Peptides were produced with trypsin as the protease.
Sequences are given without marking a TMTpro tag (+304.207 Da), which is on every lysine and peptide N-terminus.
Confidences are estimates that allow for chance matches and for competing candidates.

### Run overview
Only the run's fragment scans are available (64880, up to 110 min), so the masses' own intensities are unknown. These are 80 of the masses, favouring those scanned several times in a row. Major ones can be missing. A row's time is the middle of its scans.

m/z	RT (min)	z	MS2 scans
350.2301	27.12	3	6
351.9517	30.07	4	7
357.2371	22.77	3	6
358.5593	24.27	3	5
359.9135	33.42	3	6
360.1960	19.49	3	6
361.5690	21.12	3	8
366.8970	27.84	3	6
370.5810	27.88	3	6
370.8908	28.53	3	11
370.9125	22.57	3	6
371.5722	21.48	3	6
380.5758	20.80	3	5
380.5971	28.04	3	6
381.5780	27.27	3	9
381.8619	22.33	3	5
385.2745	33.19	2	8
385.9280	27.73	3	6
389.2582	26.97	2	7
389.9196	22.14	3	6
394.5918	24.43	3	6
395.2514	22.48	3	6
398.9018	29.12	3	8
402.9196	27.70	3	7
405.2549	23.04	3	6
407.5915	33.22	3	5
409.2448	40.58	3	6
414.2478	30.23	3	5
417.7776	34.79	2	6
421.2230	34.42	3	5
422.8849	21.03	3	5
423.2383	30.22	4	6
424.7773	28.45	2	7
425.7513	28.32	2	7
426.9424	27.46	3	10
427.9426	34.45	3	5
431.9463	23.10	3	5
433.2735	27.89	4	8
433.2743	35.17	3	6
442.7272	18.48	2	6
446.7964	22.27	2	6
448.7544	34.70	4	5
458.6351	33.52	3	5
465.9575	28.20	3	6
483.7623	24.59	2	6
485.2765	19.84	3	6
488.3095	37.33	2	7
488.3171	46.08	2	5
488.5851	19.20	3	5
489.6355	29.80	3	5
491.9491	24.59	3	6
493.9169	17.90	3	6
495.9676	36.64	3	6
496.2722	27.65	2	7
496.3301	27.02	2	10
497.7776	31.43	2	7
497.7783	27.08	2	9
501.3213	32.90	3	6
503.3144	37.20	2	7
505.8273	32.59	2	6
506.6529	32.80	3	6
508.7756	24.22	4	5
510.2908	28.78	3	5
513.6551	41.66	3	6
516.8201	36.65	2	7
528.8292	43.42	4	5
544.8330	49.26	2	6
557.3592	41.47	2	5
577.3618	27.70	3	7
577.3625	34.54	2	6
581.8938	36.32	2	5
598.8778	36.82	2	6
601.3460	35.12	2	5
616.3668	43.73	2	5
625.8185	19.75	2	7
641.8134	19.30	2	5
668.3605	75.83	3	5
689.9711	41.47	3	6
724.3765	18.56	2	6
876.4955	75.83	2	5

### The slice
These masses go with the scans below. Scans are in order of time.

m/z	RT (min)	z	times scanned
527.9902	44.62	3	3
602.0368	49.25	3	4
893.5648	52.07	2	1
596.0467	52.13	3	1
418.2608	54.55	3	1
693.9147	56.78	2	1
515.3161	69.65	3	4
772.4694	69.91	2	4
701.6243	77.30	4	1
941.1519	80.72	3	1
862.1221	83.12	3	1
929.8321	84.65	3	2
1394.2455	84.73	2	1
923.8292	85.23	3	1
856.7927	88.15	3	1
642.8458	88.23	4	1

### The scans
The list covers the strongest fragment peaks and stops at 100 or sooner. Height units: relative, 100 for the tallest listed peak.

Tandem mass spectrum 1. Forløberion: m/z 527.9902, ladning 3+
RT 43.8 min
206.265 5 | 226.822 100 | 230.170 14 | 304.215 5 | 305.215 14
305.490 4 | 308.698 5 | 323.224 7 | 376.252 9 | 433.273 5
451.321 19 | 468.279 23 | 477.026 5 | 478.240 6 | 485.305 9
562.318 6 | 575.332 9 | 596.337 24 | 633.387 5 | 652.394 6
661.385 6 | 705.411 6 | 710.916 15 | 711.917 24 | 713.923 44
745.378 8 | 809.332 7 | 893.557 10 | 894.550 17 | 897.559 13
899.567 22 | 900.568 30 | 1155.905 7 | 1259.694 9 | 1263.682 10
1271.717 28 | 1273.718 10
Identified fragments:
y1+ +K: 451.321
y2++ +R: 304.215
b1+ +A: 376.252
b2+ +G: 433.273
b3+ +E: 562.318
b4+ +V: 661.385
a4+: 633.387
cleaved tag: 305.215
Peptide call: AGEVLSNRK
Match confidence: probable, 90%
Alternatives: none in contention

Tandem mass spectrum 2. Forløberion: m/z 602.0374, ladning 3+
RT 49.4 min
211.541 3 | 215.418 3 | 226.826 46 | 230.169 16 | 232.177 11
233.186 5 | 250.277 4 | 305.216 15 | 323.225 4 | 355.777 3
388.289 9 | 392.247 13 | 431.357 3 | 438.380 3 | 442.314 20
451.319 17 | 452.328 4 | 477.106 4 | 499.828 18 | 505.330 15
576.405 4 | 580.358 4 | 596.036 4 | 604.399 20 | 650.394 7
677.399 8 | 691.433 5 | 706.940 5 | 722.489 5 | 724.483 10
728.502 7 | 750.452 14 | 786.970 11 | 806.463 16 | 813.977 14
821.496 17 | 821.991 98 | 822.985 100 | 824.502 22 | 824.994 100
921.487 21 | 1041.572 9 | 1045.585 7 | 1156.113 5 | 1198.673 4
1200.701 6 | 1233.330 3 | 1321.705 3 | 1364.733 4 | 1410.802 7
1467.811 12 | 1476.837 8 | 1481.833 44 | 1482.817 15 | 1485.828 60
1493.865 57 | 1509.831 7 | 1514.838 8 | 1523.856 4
Identified fragments:
y1+ +K: 451.319
y2++ +K: 442.314
y3++ +D: 499.828
y5+ +SD: 1200.701
y6++ +V: 650.394
y7++ +L: 706.940
b1+ +S: 392.247
b2+ +L: 505.330
b3+ +V: 604.399
b4+ +S: 691.433
b5+ +D: 806.463
b6+ +D: 921.487
b7++ +K: 677.399
a3+: 576.405
precursor-H2O+++: 596.036
cleaved tag: 305.216
Peptide call: SLVSDDKK
Match confidence: confident, 99%
Alternatives: none in contention

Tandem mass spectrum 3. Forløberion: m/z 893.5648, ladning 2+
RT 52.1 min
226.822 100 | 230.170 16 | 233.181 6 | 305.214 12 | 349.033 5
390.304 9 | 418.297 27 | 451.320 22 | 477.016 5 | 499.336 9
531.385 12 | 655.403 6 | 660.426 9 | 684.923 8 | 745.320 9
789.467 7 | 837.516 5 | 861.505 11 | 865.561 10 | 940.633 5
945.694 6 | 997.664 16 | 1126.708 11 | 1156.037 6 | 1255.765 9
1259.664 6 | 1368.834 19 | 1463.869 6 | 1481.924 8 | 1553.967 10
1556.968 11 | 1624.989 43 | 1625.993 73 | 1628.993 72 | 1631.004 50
Identified fragments:
y1+ +K: 451.320
y4+ +GGK: 997.664
y4++: 499.336
y5+ +E: 1126.708
y7+ +IE: 1368.834
y7++: 684.923
b1+ +I: 418.297
b2+ +I: 531.385
b3+ +E: 660.426
b4+ +E: 789.467
a1+: 390.304
cleaved tag: 305.214
Peptide call: IIEEGGKK
Match confidence: confident, 99%
Alternatives: none in contention

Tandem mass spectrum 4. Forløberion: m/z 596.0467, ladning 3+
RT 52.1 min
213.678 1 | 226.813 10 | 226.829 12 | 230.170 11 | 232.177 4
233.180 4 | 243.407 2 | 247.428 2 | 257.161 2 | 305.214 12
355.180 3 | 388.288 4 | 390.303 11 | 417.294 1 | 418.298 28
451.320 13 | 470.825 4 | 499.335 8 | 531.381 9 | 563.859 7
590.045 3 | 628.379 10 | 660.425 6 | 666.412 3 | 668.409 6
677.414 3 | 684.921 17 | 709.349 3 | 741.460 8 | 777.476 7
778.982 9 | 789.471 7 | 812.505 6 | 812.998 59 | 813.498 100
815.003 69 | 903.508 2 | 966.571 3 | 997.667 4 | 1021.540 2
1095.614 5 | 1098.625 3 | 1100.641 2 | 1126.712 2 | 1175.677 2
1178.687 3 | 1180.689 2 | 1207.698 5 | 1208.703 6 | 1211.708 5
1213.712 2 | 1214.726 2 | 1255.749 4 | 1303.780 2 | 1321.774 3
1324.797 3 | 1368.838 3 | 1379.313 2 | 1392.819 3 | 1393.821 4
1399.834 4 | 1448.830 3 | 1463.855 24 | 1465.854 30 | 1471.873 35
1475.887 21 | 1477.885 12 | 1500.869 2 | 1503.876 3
Same neutral mass as scan 3, at another charge and at about the same time. Shared peaks include that scan's b3+, b4+, y1+, y4+, y4++, y5+, y7+ and y7++.
Identified fragments:
y1+ +K: 451.320
y3++ +GK: 470.825
y4+ +G: 997.667
y4++: 499.335
y5+ +E: 1126.712
y5++: 563.859
y6+ +E: 1255.749
y6++: 628.379
y7+ +I: 1368.838
y7++: 684.921
b1+ +I: 418.298
b2+ +I: 531.381
b3+ +E: 660.425
b4+ +E: 789.471
b6+ +GG: 903.508
b7++ +K: 668.409
a1+: 390.303
precursor-H2O+++: 590.045
cleaved tag: 305.214
Peptide call: IIEEGGKK
Match confidence: confident, 99%
Alternatives: none in contention

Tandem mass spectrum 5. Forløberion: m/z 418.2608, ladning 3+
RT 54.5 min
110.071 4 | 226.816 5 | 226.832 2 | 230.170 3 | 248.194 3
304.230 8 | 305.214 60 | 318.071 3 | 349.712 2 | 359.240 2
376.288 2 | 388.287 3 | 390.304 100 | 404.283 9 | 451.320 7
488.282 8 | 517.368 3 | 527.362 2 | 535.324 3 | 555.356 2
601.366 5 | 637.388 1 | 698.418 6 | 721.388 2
Identified fragments:
y3+ +ALR: 359.240
y4+ +E: 488.282
y5+ +I: 601.366
y6+ +P: 698.418
y6++: 349.712
b2+ +LH: 555.356
a1+: 390.304
a2+: 527.362
imm(H): 110.071
cleaved tag: 305.214
Peptide call: LHPIEALR
Match confidence: confident, 98%
Alternatives: none in contention

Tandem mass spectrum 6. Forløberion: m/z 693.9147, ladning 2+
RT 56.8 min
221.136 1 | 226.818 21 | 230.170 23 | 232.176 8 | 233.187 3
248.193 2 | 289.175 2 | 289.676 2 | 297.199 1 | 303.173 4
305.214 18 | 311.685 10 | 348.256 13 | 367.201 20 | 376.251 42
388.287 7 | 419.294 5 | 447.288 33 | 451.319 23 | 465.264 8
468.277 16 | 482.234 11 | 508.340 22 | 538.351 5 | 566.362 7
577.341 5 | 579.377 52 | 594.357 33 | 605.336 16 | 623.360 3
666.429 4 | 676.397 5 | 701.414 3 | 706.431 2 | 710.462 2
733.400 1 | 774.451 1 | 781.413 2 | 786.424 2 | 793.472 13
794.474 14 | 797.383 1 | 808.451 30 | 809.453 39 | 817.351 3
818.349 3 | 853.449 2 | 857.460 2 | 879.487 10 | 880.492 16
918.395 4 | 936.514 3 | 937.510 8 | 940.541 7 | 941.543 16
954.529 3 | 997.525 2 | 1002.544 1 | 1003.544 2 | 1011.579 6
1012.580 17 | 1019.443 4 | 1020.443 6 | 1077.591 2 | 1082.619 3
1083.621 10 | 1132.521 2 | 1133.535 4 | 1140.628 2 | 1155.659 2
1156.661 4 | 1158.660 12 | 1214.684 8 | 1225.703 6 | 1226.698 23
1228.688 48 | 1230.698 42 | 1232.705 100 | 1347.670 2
Identified fragments: nothing assigned
Peptide call: no confident match
Seems to contain ions of: YHQLTLTTGYDGSYR, charge 3, m/z 693.69; its peaks: y4+ 482.234, b2+ 605.336, b3+ 733.400, y7+ 817.351, y8+ 918.395, y9+ 1019.443, y10+ 1132.521

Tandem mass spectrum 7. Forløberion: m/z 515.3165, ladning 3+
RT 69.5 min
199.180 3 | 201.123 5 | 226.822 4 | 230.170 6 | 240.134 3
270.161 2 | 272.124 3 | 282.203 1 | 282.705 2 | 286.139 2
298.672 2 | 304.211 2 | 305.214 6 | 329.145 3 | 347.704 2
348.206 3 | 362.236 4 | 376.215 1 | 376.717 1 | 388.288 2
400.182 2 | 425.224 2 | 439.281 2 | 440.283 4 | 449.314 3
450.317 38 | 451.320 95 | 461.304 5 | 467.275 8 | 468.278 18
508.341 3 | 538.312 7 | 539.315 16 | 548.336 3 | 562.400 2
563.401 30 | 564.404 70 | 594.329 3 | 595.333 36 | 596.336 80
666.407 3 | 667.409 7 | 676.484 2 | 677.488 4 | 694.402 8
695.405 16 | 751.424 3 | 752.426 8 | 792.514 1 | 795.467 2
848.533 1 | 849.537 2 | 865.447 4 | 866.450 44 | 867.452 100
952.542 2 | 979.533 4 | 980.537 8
Identified fragments:
y1+ +K: 451.320
y2+ +I: 564.404
y2++: 282.705
y3+ +I: 677.488
y4+ +D: 792.514
y5+ +G: 849.537
b1+ +Y: 468.278
b2+ +A: 539.315
b3+ +G: 596.336
b4+ +V: 695.405
b5+ +G: 752.426
b6+ +D: 867.452
b7+ +I: 980.537
a1+: 440.283
a4+: 667.409
a7+: 952.542
internal VGD: 272.124
internal GDI: 286.139
internal GVGD: 329.145
cleaved tag: 305.214
Peptide call: YAGVGDIIK
Match confidence: confident, 99%
Alternatives: none in contention

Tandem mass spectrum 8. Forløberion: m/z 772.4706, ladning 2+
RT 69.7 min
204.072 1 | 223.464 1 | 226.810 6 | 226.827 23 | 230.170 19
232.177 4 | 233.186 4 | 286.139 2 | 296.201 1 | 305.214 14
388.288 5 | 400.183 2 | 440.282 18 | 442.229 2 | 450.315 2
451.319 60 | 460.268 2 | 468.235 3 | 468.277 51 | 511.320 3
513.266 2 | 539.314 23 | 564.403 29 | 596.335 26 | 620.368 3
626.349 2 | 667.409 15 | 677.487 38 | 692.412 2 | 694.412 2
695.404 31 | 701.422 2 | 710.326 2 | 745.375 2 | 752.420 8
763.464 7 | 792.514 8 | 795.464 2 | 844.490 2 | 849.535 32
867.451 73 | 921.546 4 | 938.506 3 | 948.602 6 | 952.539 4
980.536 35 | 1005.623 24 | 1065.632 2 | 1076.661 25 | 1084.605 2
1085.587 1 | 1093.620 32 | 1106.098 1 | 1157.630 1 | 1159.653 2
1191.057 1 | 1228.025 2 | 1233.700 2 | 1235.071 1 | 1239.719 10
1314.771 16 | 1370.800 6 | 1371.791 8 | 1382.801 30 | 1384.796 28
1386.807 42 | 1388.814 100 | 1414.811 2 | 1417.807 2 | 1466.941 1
Same neutral mass as scan 7, in a different charge state and at about the same time. Shared peaks include that scan's b5+, b6+, b7+, y1+, y2+, y3+, y4+ and y5+.
Identified fragments:
y1+ +K: 451.319
y2+ +I: 564.403
y3+ +I: 677.487
y4+ +D: 792.514
y5+ +G: 849.535
y6+ +V: 948.602
y7+ +G: 1005.623
y8+ +A: 1076.661
b1+ +Y: 468.277
b2+ +A: 539.314
b3+ +G: 596.335
b4+ +V: 695.404
b5+ +G: 752.420
b6+ +D: 867.451
b7+ +I: 980.536
b8+ +I: 1093.620
a1+: 440.282
a2+: 511.320
a4+: 667.409
a7+: 952.539
a8+: 1065.632
precursor-H2O++: 763.464
internal GDI: 286.139
cleaved tag: 305.214
Peptide call: YAGVGDIIK
Match confidence: confident, 99%
Alternatives: none in contention

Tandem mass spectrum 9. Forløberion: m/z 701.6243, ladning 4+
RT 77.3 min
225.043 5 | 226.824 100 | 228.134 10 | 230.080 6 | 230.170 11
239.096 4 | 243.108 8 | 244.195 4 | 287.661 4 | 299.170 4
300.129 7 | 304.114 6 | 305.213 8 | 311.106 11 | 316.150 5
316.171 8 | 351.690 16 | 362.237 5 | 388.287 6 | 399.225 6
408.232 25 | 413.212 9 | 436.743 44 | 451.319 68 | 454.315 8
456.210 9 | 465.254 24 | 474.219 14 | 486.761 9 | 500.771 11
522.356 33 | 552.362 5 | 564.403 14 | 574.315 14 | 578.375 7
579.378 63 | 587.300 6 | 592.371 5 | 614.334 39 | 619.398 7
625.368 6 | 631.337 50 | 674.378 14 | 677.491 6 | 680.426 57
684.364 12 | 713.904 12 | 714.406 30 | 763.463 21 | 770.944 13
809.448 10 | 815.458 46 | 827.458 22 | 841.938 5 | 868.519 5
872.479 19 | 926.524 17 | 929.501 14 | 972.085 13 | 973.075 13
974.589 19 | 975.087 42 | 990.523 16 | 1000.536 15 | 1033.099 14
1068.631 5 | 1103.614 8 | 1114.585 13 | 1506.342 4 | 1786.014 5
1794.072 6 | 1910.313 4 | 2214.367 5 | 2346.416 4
Identified fragments:
y1+ +K: 451.319
y2+ +A: 522.356
y3+ +G: 579.378
y4+ +T: 680.426
y5+ +M[Oxidation]: 827.458
y6+ +Y: 990.523
y7+ +L: 1103.614
b1+ +G: 362.237
b3+ +PD: 574.315
b4+ +G: 631.337
b6+ +AL: 815.458
b7+ +G: 872.479
b8+ +G: 929.501
b9+ +A: 1000.536
b10+ +N: 1114.585
y5-CH4SO+: 763.463
y5-H2O+: 809.448
y6-CH4SO+: 926.524
y6-H2O++: 486.761
b5-H2O+: 684.364
internal LGG: 228.134
internal GAN: 243.108
internal ANL: 299.170
internal GGAN: 300.129
internal TSD: 304.114
internal SDL: 316.150
cleaved tag: 305.213
Peptide call: GPDGALGGANLGTSDLLYM[Oxidation]TGAK
Match confidence: confident, 99%
Alternatives: none in contention

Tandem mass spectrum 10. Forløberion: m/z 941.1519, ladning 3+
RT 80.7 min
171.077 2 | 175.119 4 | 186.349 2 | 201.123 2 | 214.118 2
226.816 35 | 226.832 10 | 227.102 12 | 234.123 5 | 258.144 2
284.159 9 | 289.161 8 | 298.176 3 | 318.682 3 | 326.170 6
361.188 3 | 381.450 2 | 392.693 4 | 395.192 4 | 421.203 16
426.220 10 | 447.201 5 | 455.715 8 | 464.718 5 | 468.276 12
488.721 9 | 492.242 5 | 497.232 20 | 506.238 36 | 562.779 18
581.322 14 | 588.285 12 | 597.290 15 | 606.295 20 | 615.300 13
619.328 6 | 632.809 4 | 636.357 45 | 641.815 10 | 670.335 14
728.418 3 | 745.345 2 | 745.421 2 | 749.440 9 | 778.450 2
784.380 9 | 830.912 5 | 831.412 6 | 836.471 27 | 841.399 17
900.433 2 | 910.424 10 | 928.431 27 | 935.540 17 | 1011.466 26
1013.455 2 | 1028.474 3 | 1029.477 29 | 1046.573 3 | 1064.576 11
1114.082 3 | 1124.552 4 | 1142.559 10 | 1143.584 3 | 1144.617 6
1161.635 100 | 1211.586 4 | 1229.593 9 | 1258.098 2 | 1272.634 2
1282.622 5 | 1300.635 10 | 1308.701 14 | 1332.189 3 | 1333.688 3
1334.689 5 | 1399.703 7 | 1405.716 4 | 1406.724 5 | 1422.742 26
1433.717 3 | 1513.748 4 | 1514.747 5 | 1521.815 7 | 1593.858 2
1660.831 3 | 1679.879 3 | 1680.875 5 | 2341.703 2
Identified fragments:
y1+ +R: 175.119
y3+ +GG: 289.161
y4+ +H: 426.220
y6+ +PL: 636.357
y6++: 318.682
y7+ +L: 749.440
y8+ +S: 836.471
y9+ +V: 935.540
y10+ +E: 1064.576
y11+ +P: 1161.635
y11++: 581.322
y12+ +F: 1308.701
y13+ +N: 1422.742
y14+ +V: 1521.815
y16+ +SA: 1679.879
b1+ +Y: 468.276
b3+ +SD: 670.335
b4+ +N: 784.380
b5+ +G: 841.399
b6+ +S: 928.431
b7+ +T: 1029.477
b8+ +L: 1142.559
b9+ +S: 1229.593
b10+ +A: 1300.635
b11+ +V: 1399.703
b12+ +N: 1513.748
y6-NH3+: 619.328
y10-H2O+: 1046.573
y11-NH3+: 1144.617
y13-NH3+: 1405.716
b6-H2O+: 910.424
b7-H2O+: 1011.466
b8-H2O+: 1124.552
b9-H2O+: 1211.586
b10-H2O+: 1282.622
a6+: 900.433
a10+: 1272.634
internal LS: 201.123
internal VN: 214.118
internal PE: 227.102
internal SAV: 258.144
internal SLP: 298.176
internal PEV: 326.170
internal VNF: 361.188
y13-NH3+ M+1: 1406.724
b12+ M+1: 1514.747
y16+ M+1: 1680.875
Peptide call: YSDNGSTLSAVNFPEVSLPLHGGR
Match confidence: confident, 99%
Alternatives: none in contention

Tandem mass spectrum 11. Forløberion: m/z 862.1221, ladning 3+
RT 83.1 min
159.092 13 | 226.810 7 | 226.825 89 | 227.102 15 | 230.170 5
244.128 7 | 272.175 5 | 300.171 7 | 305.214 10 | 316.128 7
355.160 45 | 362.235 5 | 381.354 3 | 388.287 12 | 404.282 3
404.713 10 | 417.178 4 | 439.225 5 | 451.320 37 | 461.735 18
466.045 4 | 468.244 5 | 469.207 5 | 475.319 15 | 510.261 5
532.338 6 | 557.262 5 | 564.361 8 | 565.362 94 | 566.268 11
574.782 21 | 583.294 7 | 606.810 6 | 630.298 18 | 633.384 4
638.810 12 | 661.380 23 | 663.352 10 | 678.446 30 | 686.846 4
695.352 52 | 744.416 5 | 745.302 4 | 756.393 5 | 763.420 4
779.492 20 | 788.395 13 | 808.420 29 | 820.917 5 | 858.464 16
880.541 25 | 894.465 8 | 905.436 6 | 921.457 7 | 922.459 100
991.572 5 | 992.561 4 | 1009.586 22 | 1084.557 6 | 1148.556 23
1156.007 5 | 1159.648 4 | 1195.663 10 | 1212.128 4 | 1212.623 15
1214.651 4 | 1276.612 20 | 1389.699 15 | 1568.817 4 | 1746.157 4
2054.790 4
Identified fragments:
y1+ +K: 451.320
y2+ +N: 565.362
y3+ +L: 678.446
y4+ +T: 779.492
y5+ +T: 880.541
y6+ +E: 1009.586
y7+ +W: 1195.663
b1+ +G: 362.235
b2+ +L: 475.319
b3+ +G: 532.338
b4+ +E: 661.380
b5+ +M[Oxidation]: 808.420
b6+ +N: 922.459
b8+ +PE: 1148.556
b9+ +Q: 1276.612
b10+ +L: 1389.699
y6-H2O+: 991.572
y6-NH3+: 992.561
b5-CH4SO+: 744.416
b6-CH4SO+: 858.464
b6-NH3+: 905.436
b8-CH4SO+: 1084.557
b9-CH4SO+: 1212.623
a4+: 633.384
a6+: 894.465
internal PE: 227.102
internal LW-CO: 272.175
internal LW: 300.171
internal WE: 316.128
internal PEQ: 355.160
internal WET: 417.178
internal PEQL: 468.244
internal NPEQ: 469.207
imm(W): 159.092
cleaved tag: 305.214
Peptide call: GLGEM[Oxidation]NPEQLWETTLNK
Match confidence: confident, 99%
Alternatives: none in contention

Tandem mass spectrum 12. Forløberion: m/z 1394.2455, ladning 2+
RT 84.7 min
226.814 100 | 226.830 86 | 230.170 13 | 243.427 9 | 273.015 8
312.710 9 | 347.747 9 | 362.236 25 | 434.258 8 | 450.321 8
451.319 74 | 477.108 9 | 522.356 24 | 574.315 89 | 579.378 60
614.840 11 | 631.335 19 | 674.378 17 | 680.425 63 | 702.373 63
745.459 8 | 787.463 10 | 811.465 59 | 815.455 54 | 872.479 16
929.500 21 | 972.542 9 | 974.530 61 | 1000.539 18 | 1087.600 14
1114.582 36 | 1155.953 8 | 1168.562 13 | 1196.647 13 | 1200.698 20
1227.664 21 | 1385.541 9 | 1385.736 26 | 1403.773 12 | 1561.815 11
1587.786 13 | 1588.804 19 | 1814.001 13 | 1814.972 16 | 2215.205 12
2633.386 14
Against scan 9, this peptide measures about 15.99 Da lighter. Recurring here: scan 9's b7+, b8+, b9+, b10+, y1+, y2+, y3+ and y4+. Moved by the same mass: that scan's y5+ to 811.465, y6+ to 974.530.
Identified fragments:
y1+ +K: 451.319
y2+ +A: 522.356
y3+ +G: 579.378
y4+ +T: 680.425
y5+ +M: 811.465
y6+ +Y: 974.530
y8+ +LL: 1200.698
b1+ +G: 362.236
b3+ +PD: 574.315
b4+ +G: 631.335
b5+ +A: 702.373
b6+ +L: 815.455
b7+ +G: 872.479
b8+ +G: 929.500
b9+ +A: 1000.539
b10+ +N: 1114.582
b11+ +L: 1227.664
b13+ +GT: 1385.736
b15+ +SD: 1587.786
a5+: 674.378
a6+: 787.463
a9+: 972.542
Peptide call: GPDGALGGANLGTSDLLYMTGAK
Match confidence: confident, 99%
Alternatives: none in contention

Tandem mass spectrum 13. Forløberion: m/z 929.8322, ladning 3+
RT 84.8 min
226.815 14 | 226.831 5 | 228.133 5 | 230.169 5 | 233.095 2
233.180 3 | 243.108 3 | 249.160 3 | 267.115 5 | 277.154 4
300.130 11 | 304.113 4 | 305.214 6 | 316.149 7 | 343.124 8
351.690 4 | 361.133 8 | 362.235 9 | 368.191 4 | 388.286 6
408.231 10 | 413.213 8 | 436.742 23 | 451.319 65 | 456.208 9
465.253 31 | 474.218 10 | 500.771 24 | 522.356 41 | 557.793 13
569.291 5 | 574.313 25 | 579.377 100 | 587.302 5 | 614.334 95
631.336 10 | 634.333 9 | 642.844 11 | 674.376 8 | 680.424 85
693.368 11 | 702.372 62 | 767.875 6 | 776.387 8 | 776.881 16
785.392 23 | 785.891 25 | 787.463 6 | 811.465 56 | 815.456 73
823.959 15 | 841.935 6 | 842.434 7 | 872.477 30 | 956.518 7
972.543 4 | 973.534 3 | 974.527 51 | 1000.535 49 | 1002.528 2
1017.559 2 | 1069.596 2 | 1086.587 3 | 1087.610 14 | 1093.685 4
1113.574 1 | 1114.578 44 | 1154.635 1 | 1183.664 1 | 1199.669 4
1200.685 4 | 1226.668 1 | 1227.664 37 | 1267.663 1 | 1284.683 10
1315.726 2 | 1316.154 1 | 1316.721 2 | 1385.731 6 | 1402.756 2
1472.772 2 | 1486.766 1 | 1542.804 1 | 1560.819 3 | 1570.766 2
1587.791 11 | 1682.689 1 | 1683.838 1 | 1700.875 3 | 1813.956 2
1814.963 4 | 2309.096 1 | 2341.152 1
Same neutral mass as scan 12, at another charge and at about the same time. Recurring here: that scan's b15+, y1+, y2+, y3+, y4+, y5+, y6+ and y8+.
Identified fragments:
y1+ +K: 451.319
y2+ +A: 522.356
y3+ +G: 579.377
y4+ +T: 680.424
y5+ +M: 811.465
y6+ +Y: 974.527
y7+ +L: 1087.610
y8+ +L: 1200.685
y9+ +D: 1315.726
y10+ +S: 1402.756
y12+ +GT: 1560.819
b1+ +G: 362.235
b3+ +PD: 574.313
b4+ +G: 631.336
b5+ +A: 702.372
b6+ +L: 815.456
b7+ +G: 872.477
b9+ +GA: 1000.535
b10+ +N: 1114.578
b11+ +L: 1227.664
b12+ +G: 1284.683
b13+ +T: 1385.731
b14+ +S: 1472.772
b15+ +D: 1587.791
b16+ +L: 1700.875
b17+ +L: 1813.956
y6-H2O+: 956.518
y7-H2O+: 1069.596
y8-NH3+: 1183.664
y10-NH3++: 693.368
y11-NH3+: 1486.766
y12-H2O+: 1542.804
b12-NH3+: 1267.663
b15-NH3+: 1570.766
b16-NH3+: 1683.838
a5+: 674.376
a6+: 787.463
a9+: 972.543
a10+: 1086.587
a11+: 1199.669
internal NL: 228.133
internal MT: 233.095
internal GAN: 243.108
internal LY-CO: 249.160
internal LY: 277.154
internal GGAN: 300.130
internal TSD: 304.113
internal SDL: 316.149
internal GTSD: 361.133
cleaved tag: 305.214
y9+ M+1: 1316.721
b17+ M+1: 1814.963
Peptide call: GPDGALGGANLGTSDLLYMTGAK
Match confidence: confident, 99%
Alternatives: none in contention

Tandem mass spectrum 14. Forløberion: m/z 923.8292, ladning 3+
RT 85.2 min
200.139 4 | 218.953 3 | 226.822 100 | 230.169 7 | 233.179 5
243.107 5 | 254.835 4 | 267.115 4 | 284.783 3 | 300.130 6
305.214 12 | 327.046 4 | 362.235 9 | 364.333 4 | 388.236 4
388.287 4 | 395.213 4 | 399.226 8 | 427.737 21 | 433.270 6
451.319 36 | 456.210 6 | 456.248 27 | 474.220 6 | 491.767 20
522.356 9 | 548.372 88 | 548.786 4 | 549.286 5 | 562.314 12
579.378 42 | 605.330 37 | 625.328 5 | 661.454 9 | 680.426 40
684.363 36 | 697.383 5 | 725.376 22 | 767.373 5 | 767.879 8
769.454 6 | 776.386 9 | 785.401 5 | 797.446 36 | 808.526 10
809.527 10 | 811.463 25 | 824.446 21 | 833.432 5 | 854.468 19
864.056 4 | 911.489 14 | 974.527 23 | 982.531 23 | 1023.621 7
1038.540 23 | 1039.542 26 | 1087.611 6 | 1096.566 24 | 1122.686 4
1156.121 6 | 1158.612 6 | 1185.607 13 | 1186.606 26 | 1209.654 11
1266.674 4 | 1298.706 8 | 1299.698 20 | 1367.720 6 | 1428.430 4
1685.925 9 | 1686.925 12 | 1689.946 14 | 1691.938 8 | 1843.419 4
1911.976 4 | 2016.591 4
Relative to scan 13, this peptide measures about 18.01 Da lighter. Recurring here: that scan's b1+, y1+, y2+, y3+, y4+, y5+, y6+ and y7+. Shifted by that mass: that scan's b5+ to 684.363, b6+ to 797.446, b7+ to 854.468, b9+ to 982.531, b10+ to 1096.566.
Identified fragments:
y1+ +K: 451.319
y2+ +A: 522.356
y3+ +G: 579.378
y4+ +T: 680.426
y5+ +M: 811.463
y6+ +Y: 974.527
y7+ +L: 1087.611
b1+ +G: 362.235
b5+: 684.363
b6+ +L: 797.446
b7+ +G: 854.468
b8+ +G: 911.489
b9+ +A: 982.531
b10+ +N: 1096.566
b11+ +L: 1209.654
b12+ +G: 1266.674
b13+ +T: 1367.720
y9-NH3+: 1298.706
a6+: 769.454
internal GAN: 243.107
internal GGAN: 300.130
cleaved tag: 305.214
Peptide call: GPD[Dehydrated]GALGGANLGTSDLLYMTGAK
Match confidence: probable, 85%
Alternatives: none of these, unlikely, 15%

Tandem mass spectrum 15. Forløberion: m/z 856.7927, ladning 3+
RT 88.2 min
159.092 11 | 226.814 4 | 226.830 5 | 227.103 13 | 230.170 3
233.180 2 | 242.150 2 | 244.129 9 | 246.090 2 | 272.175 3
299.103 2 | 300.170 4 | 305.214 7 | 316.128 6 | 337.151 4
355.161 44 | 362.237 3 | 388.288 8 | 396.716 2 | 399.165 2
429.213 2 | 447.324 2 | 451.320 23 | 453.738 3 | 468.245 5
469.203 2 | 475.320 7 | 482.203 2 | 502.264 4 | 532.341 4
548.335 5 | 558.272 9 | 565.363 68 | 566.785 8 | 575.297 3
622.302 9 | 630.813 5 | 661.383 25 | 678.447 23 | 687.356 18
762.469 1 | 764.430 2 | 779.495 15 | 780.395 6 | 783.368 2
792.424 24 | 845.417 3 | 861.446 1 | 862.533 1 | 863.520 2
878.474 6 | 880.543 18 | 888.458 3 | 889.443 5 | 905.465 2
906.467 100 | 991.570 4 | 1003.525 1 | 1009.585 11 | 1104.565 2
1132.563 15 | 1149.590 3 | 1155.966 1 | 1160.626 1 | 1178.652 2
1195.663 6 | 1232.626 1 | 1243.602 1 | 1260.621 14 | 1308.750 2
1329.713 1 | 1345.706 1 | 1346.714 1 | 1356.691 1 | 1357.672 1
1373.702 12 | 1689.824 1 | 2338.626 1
Compared with scan 11, this peptide measures about 15.99 Da lighter. Shared peaks include scan 11's b4+, y1+, y2+, y3+, y4+, y5+, y6+ and y7+. Shifted by that mass: scan 11's b5+ to 792.424, b6+ to 906.467, b8+ to 1132.563, b9+ to 1260.621, b10+ to 1373.702.
Identified fragments:
y1+ +K: 451.320
y2+ +N: 565.363
y3+ +L: 678.447
y4+ +T: 779.495
y5+ +T: 880.543
y6+ +E: 1009.585
y7+ +W: 1195.663
y8+ +L: 1308.750
b1+ +G: 362.237
b2+ +L: 475.320
b3+ +G: 532.341
b4+ +E: 661.383
b5+ +M: 792.424
b6+ +N: 906.467
b7+ +P: 1003.525
b8+ +E: 1132.563
b9+ +Q: 1260.621
b10+ +L: 1373.702
y2-NH3+: 548.335
y4-NH3+: 762.469
y5-H2O+: 862.533
y5-NH3+: 863.520
y6-H2O+: 991.570
b6-H2O+: 888.458
b6-NH3+: 889.443
b9-NH3+: 1243.602
b10-NH3+: 1356.691
a2+: 447.324
a5+: 764.430
a6+: 878.474
a8+: 1104.565
a9+: 1232.626
a10+: 1345.706
internal PE: 227.103
internal QL: 242.150
internal MN: 246.090
internal LW-CO: 272.175
internal LW: 300.170
internal WE: 316.128
internal PEQ-H2O: 337.151
internal PEQ: 355.161
internal LWE: 429.213
internal PEQL: 468.245
internal NPEQ: 469.203
internal PEQLWE: 783.368
imm(W): 159.092
cleaved tag: 305.214
a10+ M+1: 1346.714
Peptide call: GLGEMNPEQLWETTLNK
Match confidence: confident, 99%
Alternatives: none in contention

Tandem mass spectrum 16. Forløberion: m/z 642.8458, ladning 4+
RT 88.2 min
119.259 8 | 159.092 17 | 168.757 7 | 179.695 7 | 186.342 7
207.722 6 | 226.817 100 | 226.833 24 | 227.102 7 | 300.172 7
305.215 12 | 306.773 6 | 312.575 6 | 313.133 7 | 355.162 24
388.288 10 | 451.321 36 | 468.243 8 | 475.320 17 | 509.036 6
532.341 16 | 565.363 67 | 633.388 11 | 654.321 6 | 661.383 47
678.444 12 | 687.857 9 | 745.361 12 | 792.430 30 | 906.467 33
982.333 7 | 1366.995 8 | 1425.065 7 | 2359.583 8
The same neutral mass as scan 15, in a different charge state and at about the same time. Recurring here: that scan's b2+, b3+, b4+, b5+, b6+, y1+, y2+ and y3+.
Identified fragments:
y1+ +K: 451.321
y2+ +N: 565.363
y3+ +L: 678.444
b2+ +GL: 475.320
b3+ +G: 532.341
b4+ +E: 661.383
b5+ +M: 792.430
b6+ +N: 906.467
a4+: 633.388
internal PE: 227.102
internal LW: 300.172
internal PEQ: 355.162
internal PEQL: 468.243
internal PEQLW: 654.321
imm(W): 159.092
cleaved tag: 305.215
Peptide call: GLGEMNPEQLWETTLNK
Match confidence: confident, 99%
Alternatives: none in contention

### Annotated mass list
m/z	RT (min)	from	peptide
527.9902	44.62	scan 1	AGEVLSNRK
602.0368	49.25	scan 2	SLVSDDKK
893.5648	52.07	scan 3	IIEEGGKK
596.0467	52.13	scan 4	IIEEGGKK
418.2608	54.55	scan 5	LHPIEALR
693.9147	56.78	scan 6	unknown
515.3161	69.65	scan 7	YAGVGDIIK
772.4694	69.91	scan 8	YAGVGDIIK
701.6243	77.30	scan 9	GPDGALGGANLGTSDLLYM[Oxidation]TGAK
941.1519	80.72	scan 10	YSDNGSTLSAVNFPEVSLPLHGGR
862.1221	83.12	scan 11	GLGEM[Oxidation]NPEQLWETTLNK
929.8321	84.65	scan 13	GPDGALGGANLGTSDLLYMTGAK
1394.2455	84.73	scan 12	GPDGALGGANLGTSDLLYMTGAK
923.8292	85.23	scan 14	GPD[Dehydrated]GALGGANLGTSDLLYMTGAK
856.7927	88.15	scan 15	GLGEMNPEQLWETTLNK
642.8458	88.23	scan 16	GLGEMNPEQLWETTLNK